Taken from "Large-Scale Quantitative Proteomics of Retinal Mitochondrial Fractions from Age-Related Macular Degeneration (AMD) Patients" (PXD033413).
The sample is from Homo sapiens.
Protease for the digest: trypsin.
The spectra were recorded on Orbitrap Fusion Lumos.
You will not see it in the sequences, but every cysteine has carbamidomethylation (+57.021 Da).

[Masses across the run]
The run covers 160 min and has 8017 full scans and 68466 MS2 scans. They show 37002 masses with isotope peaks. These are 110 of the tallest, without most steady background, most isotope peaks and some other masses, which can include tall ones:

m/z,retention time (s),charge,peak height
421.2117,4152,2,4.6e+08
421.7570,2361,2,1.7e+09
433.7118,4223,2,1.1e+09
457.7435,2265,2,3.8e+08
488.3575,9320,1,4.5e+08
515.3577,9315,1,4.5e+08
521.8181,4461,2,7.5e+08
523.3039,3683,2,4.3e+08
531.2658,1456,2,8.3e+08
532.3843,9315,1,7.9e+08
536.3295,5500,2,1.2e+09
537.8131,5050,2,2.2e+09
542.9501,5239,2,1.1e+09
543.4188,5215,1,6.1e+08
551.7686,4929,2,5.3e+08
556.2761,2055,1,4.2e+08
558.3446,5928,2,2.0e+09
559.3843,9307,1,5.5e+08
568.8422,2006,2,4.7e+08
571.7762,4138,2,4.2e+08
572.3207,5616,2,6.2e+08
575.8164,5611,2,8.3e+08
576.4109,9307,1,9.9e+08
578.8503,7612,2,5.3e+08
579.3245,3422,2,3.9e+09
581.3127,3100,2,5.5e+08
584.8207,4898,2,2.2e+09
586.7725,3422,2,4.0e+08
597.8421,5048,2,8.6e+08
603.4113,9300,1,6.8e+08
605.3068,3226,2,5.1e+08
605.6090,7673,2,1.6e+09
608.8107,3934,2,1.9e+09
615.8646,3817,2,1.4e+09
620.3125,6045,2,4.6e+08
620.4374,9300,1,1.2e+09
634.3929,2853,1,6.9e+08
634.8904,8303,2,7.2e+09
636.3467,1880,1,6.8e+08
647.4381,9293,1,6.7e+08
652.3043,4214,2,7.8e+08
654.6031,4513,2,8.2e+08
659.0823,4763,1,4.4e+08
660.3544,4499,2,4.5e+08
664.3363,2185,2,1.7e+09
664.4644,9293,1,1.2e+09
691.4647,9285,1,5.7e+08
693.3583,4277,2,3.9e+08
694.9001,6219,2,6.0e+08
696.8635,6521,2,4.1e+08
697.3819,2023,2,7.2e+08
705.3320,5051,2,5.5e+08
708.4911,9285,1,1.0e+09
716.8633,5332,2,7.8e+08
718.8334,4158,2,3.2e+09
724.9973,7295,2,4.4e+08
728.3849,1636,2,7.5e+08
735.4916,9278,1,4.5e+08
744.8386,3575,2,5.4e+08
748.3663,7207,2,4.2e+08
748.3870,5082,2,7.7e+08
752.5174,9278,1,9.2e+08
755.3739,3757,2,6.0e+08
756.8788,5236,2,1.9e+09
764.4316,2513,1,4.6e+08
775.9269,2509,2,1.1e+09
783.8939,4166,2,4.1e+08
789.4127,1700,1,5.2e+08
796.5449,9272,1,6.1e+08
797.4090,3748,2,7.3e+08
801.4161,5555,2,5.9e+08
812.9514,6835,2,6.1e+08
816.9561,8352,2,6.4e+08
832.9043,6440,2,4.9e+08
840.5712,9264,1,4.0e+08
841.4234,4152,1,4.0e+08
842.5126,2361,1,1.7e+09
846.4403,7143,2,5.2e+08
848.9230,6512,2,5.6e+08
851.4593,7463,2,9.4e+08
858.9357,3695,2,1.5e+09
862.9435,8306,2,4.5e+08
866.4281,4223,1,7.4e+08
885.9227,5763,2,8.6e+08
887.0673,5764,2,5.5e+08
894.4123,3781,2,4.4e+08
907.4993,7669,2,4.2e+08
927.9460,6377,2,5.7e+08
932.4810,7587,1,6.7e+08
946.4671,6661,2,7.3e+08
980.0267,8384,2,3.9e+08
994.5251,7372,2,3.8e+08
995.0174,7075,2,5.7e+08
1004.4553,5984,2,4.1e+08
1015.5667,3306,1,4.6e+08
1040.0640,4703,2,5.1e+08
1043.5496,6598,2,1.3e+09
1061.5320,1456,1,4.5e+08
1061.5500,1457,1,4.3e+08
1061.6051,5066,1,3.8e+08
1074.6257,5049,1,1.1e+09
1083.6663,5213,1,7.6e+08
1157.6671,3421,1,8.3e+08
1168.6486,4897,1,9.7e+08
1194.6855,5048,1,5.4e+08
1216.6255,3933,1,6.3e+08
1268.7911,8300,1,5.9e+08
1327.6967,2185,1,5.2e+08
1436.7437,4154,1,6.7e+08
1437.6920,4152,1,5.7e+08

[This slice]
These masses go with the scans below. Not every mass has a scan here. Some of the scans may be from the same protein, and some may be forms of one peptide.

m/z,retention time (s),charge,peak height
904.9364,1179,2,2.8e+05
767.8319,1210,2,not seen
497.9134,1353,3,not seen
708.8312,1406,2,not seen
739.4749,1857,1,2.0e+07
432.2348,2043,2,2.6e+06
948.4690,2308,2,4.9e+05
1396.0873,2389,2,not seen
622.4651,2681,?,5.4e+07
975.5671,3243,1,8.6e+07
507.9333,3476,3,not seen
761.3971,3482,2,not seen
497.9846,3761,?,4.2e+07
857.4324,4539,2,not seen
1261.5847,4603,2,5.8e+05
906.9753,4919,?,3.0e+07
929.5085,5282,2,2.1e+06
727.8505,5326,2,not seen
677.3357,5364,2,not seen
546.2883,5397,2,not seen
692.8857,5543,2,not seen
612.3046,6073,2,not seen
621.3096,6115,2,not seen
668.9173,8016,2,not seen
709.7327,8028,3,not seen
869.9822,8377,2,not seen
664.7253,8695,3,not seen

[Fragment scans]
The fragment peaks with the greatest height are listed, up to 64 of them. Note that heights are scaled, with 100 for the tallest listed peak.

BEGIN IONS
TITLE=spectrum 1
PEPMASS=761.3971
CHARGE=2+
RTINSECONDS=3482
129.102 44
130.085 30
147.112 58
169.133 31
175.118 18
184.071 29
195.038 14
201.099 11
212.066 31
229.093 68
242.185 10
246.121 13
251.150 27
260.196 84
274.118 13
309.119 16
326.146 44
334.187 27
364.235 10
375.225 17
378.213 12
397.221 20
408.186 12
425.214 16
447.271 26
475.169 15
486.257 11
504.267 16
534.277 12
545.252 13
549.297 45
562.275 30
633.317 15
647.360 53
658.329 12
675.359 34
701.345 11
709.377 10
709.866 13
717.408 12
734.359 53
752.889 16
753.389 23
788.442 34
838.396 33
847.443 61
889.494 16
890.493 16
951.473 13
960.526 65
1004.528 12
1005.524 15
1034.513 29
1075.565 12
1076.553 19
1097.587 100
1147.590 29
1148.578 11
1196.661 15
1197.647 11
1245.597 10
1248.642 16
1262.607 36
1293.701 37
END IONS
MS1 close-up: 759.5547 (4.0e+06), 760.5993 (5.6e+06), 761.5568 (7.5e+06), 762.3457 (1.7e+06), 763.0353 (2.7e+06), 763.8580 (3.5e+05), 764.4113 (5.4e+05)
Best match: NNPVHLITEEDLK (prob. 99%)
Source protein: E3 UFM1-protein ligase 1 (UFL1, O94874)
Identified fragments: 147.112: y1, 260.196: y2, 375.225: y3, 504.267: y4, 633.317: y5, 734.359: y6, 847.443: y7, 960.526: y8, 1097.587: y9, 549.297: y9 2+, 1196.661: y10, 1293.701: y11, 647.360: y11 2+, 229.093: b2, 326.146: b3, 425.214: b4, 562.275: b5, 675.359: b6, 788.442: b7, 889.494: b8, 1147.590: b10, 1262.607: b11, 129.102: y1-H2O, 130.085: y1-NH3, 242.185: y2-H2O, 486.257: y4-H2O, 212.066: b2-NH3, 309.119: b3-NH3, 408.186: b4-NH3, 545.252: b5-NH3, 658.329: b6-NH3, 201.099: a2, 397.221: a4, 534.277: a5, 752.889: parent-NH3 2+, 251.150: internal HL, 334.187: internal PVH, 364.235: internal HLI, 447.271: internal PVHL, 475.169: internal TEED, 753.389: parent-NH3 2+ iso1, 890.493: b8 iso1

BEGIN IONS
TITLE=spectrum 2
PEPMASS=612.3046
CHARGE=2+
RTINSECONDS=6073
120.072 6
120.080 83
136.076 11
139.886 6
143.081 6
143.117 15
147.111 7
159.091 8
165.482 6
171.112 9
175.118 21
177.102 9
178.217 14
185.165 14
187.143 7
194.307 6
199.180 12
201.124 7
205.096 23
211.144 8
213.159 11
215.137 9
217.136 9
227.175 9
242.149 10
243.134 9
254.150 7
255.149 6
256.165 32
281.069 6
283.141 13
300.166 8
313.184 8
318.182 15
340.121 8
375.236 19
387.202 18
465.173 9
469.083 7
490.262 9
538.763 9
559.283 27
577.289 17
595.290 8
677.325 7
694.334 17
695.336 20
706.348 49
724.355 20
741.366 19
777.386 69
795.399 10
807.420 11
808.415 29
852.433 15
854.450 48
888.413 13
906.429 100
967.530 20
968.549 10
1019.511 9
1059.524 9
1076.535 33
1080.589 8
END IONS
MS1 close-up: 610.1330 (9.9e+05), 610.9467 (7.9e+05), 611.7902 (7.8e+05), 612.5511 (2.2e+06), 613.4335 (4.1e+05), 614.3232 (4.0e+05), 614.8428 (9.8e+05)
Best match: unassigned

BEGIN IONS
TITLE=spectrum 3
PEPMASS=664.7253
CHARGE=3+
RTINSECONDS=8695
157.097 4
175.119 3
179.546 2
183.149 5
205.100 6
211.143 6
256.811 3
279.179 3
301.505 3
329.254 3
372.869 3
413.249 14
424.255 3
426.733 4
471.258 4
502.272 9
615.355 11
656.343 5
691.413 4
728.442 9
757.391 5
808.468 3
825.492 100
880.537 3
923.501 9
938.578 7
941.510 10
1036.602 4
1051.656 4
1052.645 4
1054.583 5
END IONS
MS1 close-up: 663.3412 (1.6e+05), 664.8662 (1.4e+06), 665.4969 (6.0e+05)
Best match: TMGPIGVTLALLPLLQQAR (prob. 99%)
Source protein: Retinol dehydrogenase 5 (RDH5, Q92781)
Identified fragments: 175.119: y1, 502.272: y4, 615.355: y5, 728.442: y6, 825.492: y7, 413.249: y7 2+, 938.578: y8, 1051.656: y9, 880.537: y17 2+, 656.343: b7, 757.391: b8, 941.510: b10, 808.468: y7-NH3, 923.501: b10-H2O, 205.100: a2, 157.097: internal GV, 183.149: internal PI-CO, 211.143: internal PI

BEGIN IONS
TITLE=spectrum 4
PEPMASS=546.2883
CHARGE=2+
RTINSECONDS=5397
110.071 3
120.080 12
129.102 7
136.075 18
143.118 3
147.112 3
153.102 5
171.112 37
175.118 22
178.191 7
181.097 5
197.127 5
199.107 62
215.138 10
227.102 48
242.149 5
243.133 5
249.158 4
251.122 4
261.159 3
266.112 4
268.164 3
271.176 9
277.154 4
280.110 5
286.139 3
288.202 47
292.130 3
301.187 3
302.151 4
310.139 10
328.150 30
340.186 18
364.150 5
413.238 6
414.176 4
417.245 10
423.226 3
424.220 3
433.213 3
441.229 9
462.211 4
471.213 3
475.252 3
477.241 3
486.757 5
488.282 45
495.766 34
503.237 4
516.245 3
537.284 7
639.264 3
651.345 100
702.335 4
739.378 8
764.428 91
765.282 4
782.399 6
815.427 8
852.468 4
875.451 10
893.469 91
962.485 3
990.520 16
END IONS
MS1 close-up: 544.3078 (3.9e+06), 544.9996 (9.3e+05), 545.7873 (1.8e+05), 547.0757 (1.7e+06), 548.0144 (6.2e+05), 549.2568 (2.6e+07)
Best match: TPELYAELR (prob. 99%)
Source protein: Creatine kinase B-type (CKB, P12277)
Identified fragments: 175.118: y1, 288.202: y2, 417.245: y3, 488.282: y4, 651.345: y5, 764.428: y6, 893.469: y7, 990.520: y8, 495.766: y8 2+, 199.107: b2, 328.150: b3, 441.229: b4, 271.176: y2-NH3, 875.451: y7-H2O, 486.757: y8-H2O 2+, 181.097: b2-H2O, 310.139: b3-H2O, 423.226: b4-H2O, 171.112: a2, 413.238: a4, 537.284: parent-H2O 2+, 215.138: internal EL-CO, 227.102: internal PE, 243.133: internal EL, 249.158: internal LY-CO, 277.154: internal LY, 340.186: internal PEL, 364.150: internal YAE, 136.075: imm. Y

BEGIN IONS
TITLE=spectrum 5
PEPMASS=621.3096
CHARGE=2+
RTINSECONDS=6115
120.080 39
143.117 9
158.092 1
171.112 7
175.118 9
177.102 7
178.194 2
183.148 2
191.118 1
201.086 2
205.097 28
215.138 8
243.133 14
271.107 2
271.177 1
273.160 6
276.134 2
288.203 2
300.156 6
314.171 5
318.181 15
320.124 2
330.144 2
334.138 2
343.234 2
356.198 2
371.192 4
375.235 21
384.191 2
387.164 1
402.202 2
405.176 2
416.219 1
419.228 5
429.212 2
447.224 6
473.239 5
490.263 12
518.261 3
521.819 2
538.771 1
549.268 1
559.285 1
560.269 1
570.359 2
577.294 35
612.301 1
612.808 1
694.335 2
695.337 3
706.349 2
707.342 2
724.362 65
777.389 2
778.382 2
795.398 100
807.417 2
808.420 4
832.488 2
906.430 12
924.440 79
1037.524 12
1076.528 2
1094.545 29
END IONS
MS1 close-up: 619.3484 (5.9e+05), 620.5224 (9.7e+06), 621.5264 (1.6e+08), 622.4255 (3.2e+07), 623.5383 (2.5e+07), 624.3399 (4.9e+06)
Best match: FGLEAFSDSLR (prob. 99%)
Source protein: Retinol dehydrogenase 5 (RDH5, Q92781)
Identified fragments: 175.118: y1, 288.203: y2, 375.235: y3, 490.263: y4, 577.294: y5, 724.362: y6, 795.398: y7, 924.440: y8, 1037.524: y9, 1094.545: y10, 205.097: b2, 318.181: b3, 447.224: b4, 518.261: b5, 158.092: y1-NH3, 271.177: y2-NH3, 473.239: y4-NH3, 559.285: y5-H2O, 560.269: y5-NH3, 706.349: y6-H2O, 777.389: y7-H2O, 906.430: y8-H2O, 1076.528: y10-H2O, 538.771: y10-H2O 2+, 429.212: b4-H2O, 177.102: a2, 419.228: a4, 612.301: parent-H2O 2+, 143.117: internal GL-CO, 171.112: internal GL, 201.086: internal EA, 215.138: internal LE-CO, 243.133: internal LE, 300.156: internal GLE, 314.171: internal LEA, 371.192: internal GLEA, 120.080: imm. F, 612.808: parent-H2O 2+ iso1

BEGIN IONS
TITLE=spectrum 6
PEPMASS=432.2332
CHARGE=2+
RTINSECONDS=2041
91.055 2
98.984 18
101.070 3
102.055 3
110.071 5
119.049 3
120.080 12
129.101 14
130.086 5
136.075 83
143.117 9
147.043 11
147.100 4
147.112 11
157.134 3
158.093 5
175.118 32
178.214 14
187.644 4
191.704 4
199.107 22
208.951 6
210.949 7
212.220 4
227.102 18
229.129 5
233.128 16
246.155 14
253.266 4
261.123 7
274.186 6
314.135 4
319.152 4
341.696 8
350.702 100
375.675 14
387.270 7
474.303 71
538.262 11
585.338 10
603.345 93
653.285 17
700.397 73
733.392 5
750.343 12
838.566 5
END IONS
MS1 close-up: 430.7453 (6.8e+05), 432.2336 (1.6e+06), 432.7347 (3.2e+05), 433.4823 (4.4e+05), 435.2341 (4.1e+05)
Best match: YPESLVR (prob. 99%)
Source protein: Patatin-like phospholipase domain-containing protein 6 (PNPLA6, Q8IY17)
Identified fragments: 175.118: y1, 274.186: y2, 387.270: y3, 474.303: y4, 603.345: y5, 700.397: y6, 350.702: y6 2+, 261.123: b2, 158.093: y1-NH3, 585.338: y5-H2O, 341.696: y6-H2O 2+, 233.128: a2, 199.107: internal PE-CO, 227.102: internal PE, 314.135: internal PES, 102.055: imm. E, 136.075: imm. Y

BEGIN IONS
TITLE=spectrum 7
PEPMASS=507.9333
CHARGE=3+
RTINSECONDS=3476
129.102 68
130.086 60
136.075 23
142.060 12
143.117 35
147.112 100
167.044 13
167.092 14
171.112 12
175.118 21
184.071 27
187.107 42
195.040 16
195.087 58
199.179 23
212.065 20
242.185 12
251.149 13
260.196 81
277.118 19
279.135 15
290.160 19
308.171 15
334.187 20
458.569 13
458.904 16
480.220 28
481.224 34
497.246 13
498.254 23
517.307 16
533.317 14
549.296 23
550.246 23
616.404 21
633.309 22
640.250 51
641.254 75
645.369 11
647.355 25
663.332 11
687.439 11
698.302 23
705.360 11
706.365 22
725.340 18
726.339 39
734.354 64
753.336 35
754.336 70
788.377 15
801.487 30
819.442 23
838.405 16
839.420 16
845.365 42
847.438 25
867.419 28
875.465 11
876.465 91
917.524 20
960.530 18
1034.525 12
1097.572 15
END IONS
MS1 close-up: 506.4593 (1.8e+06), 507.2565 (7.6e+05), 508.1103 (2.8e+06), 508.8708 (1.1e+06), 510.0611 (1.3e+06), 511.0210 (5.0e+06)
Same neutral mass as scan 1, at another charge and at about the same time. Recurring here: scan 1's y2, y5, y6, y7, y8, y9, y9 2+ and y11 2+.
Best match: NNPVHLITEEDLK (prob. 99%)
Source protein: E3 UFM1-protein ligase 1 (UFL1, O94874)
Identified fragments: 147.112: y1, 260.196: y2, 633.309: y5, 734.354: y6, 847.438: y7, 960.530: y8, 1097.572: y9, 549.296: y9 2+, 647.355: y11 2+, 129.102: y1-H2O, 130.086: y1-NH3, 242.185: y2-H2O, 212.065: b2-NH3, 334.187: internal PVH

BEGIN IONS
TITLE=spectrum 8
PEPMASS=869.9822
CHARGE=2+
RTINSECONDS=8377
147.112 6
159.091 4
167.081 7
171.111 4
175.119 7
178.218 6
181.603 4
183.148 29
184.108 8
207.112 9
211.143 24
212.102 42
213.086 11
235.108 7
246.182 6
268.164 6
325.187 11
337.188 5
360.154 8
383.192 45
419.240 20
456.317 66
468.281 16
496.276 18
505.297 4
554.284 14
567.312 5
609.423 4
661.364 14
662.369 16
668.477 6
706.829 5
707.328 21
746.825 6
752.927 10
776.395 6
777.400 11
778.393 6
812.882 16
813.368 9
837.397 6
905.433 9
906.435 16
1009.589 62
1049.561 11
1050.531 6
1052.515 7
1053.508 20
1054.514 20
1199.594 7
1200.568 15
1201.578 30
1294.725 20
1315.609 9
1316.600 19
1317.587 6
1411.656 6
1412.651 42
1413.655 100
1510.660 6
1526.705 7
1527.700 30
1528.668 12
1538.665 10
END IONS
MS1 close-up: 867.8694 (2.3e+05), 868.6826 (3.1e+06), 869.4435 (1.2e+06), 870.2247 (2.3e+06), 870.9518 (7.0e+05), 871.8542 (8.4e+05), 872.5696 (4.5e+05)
Best match: AYPLGDIPEDLVPLVK (prob. 90%)
Source protein: Vacuolar protein sorting-associated protein 8 homolog (VPS8, Q8N3P4)
Identified fragments: 147.112: y1, 246.182: y2, 456.317: y4, 668.477: y6, 1009.589: y9, 505.297: y9 2+, 1294.725: y12, 752.927: y14 2+, 235.108: b2, 1053.508: b10-H2O, 207.112: a2, 268.164: internal PLG, 383.192: internal PLGD, 496.276: internal PLGDI, 554.284: internal PEDLV, 1054.514: b10-H2O iso1
Likely also present: IPNPDFFEDLEPFR, charge 2, m/z 868.42; its peaks: 175.119: y1, 211.143: b2, 325.187: b3, 419.240: y3, 661.364: y5, 776.395: y6, 905.433: y7, 1411.656: y11

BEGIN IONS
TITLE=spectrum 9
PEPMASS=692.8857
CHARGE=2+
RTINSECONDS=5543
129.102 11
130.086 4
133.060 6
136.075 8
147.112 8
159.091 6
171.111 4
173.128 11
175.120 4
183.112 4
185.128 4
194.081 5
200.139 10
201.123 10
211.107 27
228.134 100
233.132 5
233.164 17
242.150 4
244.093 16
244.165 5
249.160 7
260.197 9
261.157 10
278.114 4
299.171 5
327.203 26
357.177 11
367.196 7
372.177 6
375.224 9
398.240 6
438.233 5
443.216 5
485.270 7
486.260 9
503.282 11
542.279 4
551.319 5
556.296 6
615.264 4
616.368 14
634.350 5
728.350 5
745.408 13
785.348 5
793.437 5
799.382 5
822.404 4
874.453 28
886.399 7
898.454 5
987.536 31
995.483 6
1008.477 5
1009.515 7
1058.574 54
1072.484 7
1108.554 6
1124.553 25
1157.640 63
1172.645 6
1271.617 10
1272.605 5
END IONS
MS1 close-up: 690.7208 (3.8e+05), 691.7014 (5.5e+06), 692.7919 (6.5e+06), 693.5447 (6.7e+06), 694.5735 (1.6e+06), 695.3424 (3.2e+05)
Best match: VQVALEELQDLK (prob. 99%)
Source protein: Cytoplasmic dynein 1 heavy chain 1 (DYNC1H1, Q14204)
Identified fragments: 147.112: y1, 260.197: y2, 375.224: y3, 503.282: y4, 616.368: y5, 745.408: y6, 874.453: y7, 987.536: y8, 1058.574: y9, 1157.640: y10, 228.134: b2, 327.203: b3, 398.240: b4, 129.102: y1-H2O, 130.086: y1-NH3, 485.270: y4-H2O, 486.260: y4-NH3, 634.350: y11-H2O 2+, 211.107: b2-NH3, 1108.554: b10-NH3, 200.139: a2, 171.111: internal VA, 185.128: internal AL, 242.150: internal LQ, 244.093: internal QD, 299.171: internal QVA, 357.177: internal LQD, 372.177: internal LEE, 443.216: internal ALEE

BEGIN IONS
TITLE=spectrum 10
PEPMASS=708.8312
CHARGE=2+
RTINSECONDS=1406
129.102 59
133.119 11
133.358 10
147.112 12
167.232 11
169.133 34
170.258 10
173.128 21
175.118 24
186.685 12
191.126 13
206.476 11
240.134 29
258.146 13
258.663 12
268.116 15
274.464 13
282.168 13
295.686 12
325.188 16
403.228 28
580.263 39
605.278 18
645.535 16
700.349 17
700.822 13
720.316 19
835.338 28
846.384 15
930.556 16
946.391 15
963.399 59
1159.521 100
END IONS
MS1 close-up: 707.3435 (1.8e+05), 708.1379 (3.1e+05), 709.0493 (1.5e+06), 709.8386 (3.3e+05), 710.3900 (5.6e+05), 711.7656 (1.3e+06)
Best match: KEPVQDDSDLDR (prob. 99%)
Source protein: Cytoplasmic dynein 1 intermediate chain 1 (DYNC1I1, O14576)
Identified fragments: 175.118: y1, 403.228: y3, 605.278: y5, 720.316: y6, 835.338: y7, 963.399: y8, 1159.521: y10, 580.263: y10 2+, 258.146: b2, 240.134: b2-H2O, 325.188: internal PVQ

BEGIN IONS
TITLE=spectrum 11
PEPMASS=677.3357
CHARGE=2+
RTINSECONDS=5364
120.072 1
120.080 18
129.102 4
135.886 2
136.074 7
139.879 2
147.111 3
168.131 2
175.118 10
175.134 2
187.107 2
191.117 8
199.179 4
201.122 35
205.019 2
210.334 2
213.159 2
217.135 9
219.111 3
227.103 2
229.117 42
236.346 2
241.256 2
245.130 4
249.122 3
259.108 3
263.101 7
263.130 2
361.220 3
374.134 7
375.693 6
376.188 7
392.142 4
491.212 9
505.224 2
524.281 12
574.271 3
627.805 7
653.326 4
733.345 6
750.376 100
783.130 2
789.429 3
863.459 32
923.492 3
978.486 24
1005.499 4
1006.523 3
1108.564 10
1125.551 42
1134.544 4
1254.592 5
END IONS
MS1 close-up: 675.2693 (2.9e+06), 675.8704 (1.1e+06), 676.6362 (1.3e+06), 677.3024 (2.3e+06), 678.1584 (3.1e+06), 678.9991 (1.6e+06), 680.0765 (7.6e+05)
Best match: VEFDLPEYSVR (prob. 99%)
Source protein: Sorting nexin-30 (SNX30, Q5VWJ9)
Identified fragments: 175.118: y1, 361.220: y3, 524.281: y4, 653.326: y5, 750.376: y6, 375.693: y6 2+, 863.459: y7, 978.486: y8, 1125.551: y9, 1254.592: y10, 627.805: y10 2+, 229.117: b2, 376.188: b3, 491.212: b4, 733.345: y6-NH3, 201.122: a2, 187.107: internal SV, 227.103: internal PE, 263.101: internal FD, 374.134: internal EFD-H2O, 392.142: internal EFD, 505.224: internal EFDL, 120.080: imm. F, 136.074: imm. Y

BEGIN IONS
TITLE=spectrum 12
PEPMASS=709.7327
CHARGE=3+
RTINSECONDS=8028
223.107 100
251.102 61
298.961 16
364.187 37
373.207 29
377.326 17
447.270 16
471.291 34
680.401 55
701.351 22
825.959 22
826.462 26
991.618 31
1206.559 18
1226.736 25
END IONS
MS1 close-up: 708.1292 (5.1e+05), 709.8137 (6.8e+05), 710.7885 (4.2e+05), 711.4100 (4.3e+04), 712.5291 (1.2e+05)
Best match: SYLLVYYPHIVVPPLPEK (prob. 90%)
Source protein: Sorting nexin-4 (SNX4, O95219)
Identified fragments: 373.207: y3, 680.401: y6, 991.618: y9, 825.959: y14 2+, 251.102: b2, 364.187: b3, 223.107: a2, 447.270: internal PHIV, 826.462: y14 2+ iso1

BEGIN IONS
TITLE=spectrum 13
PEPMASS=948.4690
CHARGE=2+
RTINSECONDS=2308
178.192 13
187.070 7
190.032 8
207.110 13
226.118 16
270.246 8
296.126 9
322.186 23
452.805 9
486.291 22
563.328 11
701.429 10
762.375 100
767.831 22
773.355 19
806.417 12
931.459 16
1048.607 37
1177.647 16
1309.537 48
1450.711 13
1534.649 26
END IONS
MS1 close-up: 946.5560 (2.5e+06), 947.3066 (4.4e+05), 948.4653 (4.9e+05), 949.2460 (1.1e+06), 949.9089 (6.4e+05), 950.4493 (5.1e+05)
Best match: GEVCCIEPLHSKPELK (prob. 90%)
Source protein: Vacuolar protein sorting-associated protein 8 homolog (VPS8, Q8N3P4)
Identified fragments: 486.291: y4, 701.429: y6, 1048.607: y9, 1177.647: y10, 187.070: b2, 563.328: internal PLHSK

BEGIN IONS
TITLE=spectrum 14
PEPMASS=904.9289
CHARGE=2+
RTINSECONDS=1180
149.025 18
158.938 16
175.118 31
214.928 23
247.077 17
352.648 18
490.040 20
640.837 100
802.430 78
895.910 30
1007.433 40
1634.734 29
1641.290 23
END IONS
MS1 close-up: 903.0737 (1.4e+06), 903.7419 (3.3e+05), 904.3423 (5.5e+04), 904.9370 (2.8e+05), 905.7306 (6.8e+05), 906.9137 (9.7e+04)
Best match: YYSDGQHRPPPAQHR (prob. 60%)
Source protein: Claudin-23 (CLDN23, Q96B33), if the peptide is right
Identified fragments: 175.118: y1, 802.430: y7, 640.837: y11 2+, 1007.433: b8, 1634.734: b14

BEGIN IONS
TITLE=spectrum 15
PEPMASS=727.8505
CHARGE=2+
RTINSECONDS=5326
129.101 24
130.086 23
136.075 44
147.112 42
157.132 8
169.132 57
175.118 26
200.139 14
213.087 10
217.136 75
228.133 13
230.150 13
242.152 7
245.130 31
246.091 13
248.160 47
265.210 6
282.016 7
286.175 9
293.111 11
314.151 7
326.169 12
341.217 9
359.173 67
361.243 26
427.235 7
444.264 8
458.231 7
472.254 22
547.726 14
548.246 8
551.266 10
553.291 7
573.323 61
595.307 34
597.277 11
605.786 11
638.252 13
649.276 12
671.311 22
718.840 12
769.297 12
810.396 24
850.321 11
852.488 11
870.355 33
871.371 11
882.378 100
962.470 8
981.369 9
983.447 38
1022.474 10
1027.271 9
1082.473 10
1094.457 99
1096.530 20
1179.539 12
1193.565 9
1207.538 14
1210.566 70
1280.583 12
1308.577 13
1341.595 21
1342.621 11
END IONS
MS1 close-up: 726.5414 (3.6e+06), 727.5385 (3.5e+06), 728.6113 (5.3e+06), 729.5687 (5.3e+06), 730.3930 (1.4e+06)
Best match: IMNLICDPDLTK with a sodium ion in place of a proton (+21.982 Da) (unlocalised) (prob. 90%)
Source protein: Retinol dehydrogenase 5 (RDH5, Q92781)
Identified fragments: 147.112: y1, 248.160: y2, 361.243: y3, 573.323: y5, 870.355: y7, 983.447: y8, 1096.530: y9, 1210.566: y10, 605.786: y10 2+, 1341.595: y11, 671.311: y11 2+, 245.130: b2, 359.173: b3, 472.254: b4, 882.378: b7, 1094.457: b9, 1207.538: b10, 1308.577: b11, 129.101: y1-H2O, 130.086: y1-NH3, 230.150: y2-H2O, 597.277: y10-NH3 2+, 217.136: a2, 444.264: a4, 1179.539: a10, 718.840: parent-H2O 2+, 200.139: internal NL-CO, 213.087: internal PD, 228.133: internal NL, 246.091: internal MN, 326.169: internal PDL, 341.217: internal NLI

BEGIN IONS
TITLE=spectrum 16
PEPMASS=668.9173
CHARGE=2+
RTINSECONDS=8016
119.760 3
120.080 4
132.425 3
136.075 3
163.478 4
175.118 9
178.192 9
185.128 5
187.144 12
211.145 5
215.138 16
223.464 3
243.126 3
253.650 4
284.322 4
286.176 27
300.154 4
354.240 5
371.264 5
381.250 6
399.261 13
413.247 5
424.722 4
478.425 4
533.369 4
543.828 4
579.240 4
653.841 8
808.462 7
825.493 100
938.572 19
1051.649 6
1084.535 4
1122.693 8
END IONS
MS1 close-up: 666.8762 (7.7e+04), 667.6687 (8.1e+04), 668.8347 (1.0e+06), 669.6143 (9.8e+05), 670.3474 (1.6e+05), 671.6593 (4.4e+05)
Compared with scan 3, this peptide measures about 655.33 Da lighter. The peaks in common include that scan's y1, y7, y7 2+, y8 and y9. Moved by the same mass: that scan's b10 to 286.176 (b3 here).
Best match: TLALLPLLQQAR (prob. 90%)
Source protein: Retinol dehydrogenase 5 (RDH5, Q92781)
Identified fragments: 175.118: y1, 825.493: y7, 413.247: y7 2+, 938.572: y8, 1051.649: y9, 1122.693: y10, 215.138: b2, 286.176: b3, 399.261: b4, 808.462: y7-NH3, 381.250: b4-H2O, 187.144: a2, 371.264: a4, 185.128: internal LA, 211.145: internal LP

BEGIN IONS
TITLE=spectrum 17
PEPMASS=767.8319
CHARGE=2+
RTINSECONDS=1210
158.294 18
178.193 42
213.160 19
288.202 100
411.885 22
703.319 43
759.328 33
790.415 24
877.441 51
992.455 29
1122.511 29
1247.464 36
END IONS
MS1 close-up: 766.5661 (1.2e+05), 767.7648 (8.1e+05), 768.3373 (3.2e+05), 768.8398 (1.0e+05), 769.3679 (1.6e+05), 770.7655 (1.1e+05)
Best match: SPDNEDSGDSKDIR (prob. 90%)
Source protein: Golgi phosphoprotein 3-like (GOLPH3L, Q9H4A5)
Identified fragments: 288.202: y2, 790.415: y7, 877.441: y8, 992.455: y9, 1247.464: b12, 759.328: parent-NH3 2+

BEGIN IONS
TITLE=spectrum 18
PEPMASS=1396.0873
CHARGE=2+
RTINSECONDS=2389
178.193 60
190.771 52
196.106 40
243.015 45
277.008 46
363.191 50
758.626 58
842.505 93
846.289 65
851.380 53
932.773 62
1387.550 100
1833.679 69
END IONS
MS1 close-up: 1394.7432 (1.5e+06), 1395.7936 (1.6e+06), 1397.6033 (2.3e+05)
Best match: ETQTPLATHQSEEDEEDEEMVESK (prob. 60%)
Source protein: Cytoplasmic dynein 1 intermediate chain 1 (DYNC1I1, O14576), if the peptide is right
Identified fragments: 363.191: y3, 851.380: y7, 1387.550: parent-NH3 2+

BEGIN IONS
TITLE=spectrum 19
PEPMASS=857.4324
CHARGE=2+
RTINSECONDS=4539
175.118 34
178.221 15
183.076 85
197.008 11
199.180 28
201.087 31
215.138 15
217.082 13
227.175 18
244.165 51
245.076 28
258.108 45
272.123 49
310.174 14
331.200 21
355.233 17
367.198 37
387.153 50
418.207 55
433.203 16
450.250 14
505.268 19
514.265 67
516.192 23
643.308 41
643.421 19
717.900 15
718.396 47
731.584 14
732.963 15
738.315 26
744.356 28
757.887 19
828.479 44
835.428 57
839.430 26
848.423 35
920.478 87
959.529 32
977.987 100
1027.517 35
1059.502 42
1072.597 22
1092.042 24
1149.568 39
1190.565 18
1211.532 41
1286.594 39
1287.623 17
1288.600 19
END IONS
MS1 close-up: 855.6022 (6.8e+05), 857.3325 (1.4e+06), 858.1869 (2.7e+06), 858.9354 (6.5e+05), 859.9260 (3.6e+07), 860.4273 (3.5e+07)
Best match: QFNDHLMPLISSSPK (prob. 90%)
Source protein: Exocyst complex component 5 (EXOC5, O00471)
Identified fragments: 244.165: y2, 331.200: y3, 505.268: y5, 828.479: y8, 959.529: y9, 1072.597: y10, 738.315: b6-NH3, 848.423: parent-H2O 2+

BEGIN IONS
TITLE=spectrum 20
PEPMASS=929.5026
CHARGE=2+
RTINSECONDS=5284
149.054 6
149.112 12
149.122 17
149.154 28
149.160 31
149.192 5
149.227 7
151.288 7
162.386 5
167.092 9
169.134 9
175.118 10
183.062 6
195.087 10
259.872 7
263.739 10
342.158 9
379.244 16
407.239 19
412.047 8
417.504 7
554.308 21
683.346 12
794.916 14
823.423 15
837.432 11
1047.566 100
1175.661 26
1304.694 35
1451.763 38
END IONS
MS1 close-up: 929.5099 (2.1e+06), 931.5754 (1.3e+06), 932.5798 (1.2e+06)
Best match: VLGHFEKPLFLELCR (prob. 99%)
Source protein: Patatin-like phospholipase domain-containing protein 6 (PNPLA6, Q8IY17)
Identified fragments: 175.118: y1, 837.432: y6, 1047.566: y8, 1175.661: y9, 1304.694: y10, 1451.763: y11, 794.916: y12 2+, 823.423: y13 2+, 407.239: b4, 554.308: b5, 683.346: b6, 379.244: a4, 167.092: internal GH-CO, 195.087: internal GH, 342.158: internal GHF

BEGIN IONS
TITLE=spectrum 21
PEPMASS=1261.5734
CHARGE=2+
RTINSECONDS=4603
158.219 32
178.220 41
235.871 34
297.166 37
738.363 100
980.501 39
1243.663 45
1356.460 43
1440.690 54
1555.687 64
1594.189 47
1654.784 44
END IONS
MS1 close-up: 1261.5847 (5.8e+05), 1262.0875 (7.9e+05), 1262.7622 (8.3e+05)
Best match: FQSPAYSSVDTEETIEPYTTEK (prob. 60%)
Source protein: Protein arginine N-methyltransferase 9 (PRMT9, Q6P2P2), if the peptide is right
Identified fragments: 738.363: y6, 980.501: y8, 1440.690: y12, 1555.687: y13, 1654.784: y14

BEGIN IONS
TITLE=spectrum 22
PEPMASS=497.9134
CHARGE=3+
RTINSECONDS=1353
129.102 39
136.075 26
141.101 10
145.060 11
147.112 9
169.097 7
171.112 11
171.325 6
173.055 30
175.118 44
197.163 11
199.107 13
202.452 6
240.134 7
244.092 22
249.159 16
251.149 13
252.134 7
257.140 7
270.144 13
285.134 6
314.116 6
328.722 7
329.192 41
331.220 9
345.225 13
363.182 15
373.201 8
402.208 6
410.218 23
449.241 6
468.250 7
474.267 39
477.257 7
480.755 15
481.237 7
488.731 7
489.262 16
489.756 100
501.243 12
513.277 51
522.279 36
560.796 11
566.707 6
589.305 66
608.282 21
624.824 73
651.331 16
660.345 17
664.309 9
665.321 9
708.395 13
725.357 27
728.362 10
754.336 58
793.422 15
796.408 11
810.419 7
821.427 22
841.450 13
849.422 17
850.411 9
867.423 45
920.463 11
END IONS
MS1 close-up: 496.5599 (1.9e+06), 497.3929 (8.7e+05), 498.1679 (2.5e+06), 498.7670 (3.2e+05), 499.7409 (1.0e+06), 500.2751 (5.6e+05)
Best match: N[Deamidated]GAAGGPRPAPTDGPR (prob. 98%)
Source protein: Ceramide synthase 4 (CERS4, Q9HA82)
Identified fragments: 175.118: y1, 329.192: y3, 560.796: y11 2+, 589.305: y12 2+, 624.824: y13 2+, 660.345: y14 2+, 173.055: b2, 244.092: b3, 850.411: b10, 651.331: y14-H2O 2+, 664.309: b8-H2O, 145.060: a2, 252.134: internal APT-H2O, 270.144: internal APT

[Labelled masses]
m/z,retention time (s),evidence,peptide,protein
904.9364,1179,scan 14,YYSDGQHRPPPAQHR (uncertain),"CLDN23, if the peptide is right"
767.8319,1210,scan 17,SPDNEDSGDSKDIR,GOLPH3L
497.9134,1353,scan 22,N[Deamidated]GAAGGPRPAPTDGPR,CERS4
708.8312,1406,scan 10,KEPVQDDSDLDR,DYNC1I1
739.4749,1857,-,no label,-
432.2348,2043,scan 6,YPESLVR,PNPLA6
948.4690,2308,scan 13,GEVCCIEPLHSKPELK,VPS8
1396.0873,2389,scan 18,ETQTPLATHQSEEDEEDEEMVESK (uncertain),"DYNC1I1, if the peptide is right"
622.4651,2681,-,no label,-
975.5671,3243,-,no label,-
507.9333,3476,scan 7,NNPVHLITEEDLK,UFL1
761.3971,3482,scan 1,NNPVHLITEEDLK,UFL1
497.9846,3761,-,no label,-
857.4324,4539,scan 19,QFNDHLMPLISSSPK,EXOC5
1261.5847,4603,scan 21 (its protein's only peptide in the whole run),FQSPAYSSVDTEETIEPYTTEK (uncertain),"PRMT9, if the peptide is right (rests on one peptide)"
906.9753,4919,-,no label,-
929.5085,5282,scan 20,VLGHFEKPLFLELCR,PNPLA6
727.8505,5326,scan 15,IMNLICDPDLTK with a sodium ion in place of a proton (+21.982 Da); the site is not settled,RDH5
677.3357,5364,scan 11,VEFDLPEYSVR,SNX30
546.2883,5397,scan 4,TPELYAELR,CKB
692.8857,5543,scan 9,VQVALEELQDLK,DYNC1H1
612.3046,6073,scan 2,no label,-
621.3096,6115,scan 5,FGLEAFSDSLR,RDH5
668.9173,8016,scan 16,TLALLPLLQQAR,RDH5
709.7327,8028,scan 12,SYLLVYYPHIVVPPLPEK,SNX4
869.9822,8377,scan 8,AYPLGDIPEDLVPLVK,VPS8
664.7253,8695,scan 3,TMGPIGVTLALLPLLQQAR,RDH5

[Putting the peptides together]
- Scans 3, 5, 15 and 16: 4 peptides of Retinol dehydrogenase 5 (RDH5, Q92781). These scans cover residues 137-155, 180-190 and 252-263 of its 318 residues.
- Scans 6 and 20: 2 peptides of Patatin-like phospholipase domain-containing protein 6 (PNPLA6, Q8IY17). These scans cover residues 195-209 and 308-314 of its 1375 residues.
- Scans 8 and 13: 2 peptides of Vacuolar protein sorting-associated protein 8 homolog (VPS8, Q8N3P4). These scans cover residues 293-308 and 737-752 of its 1428 residues.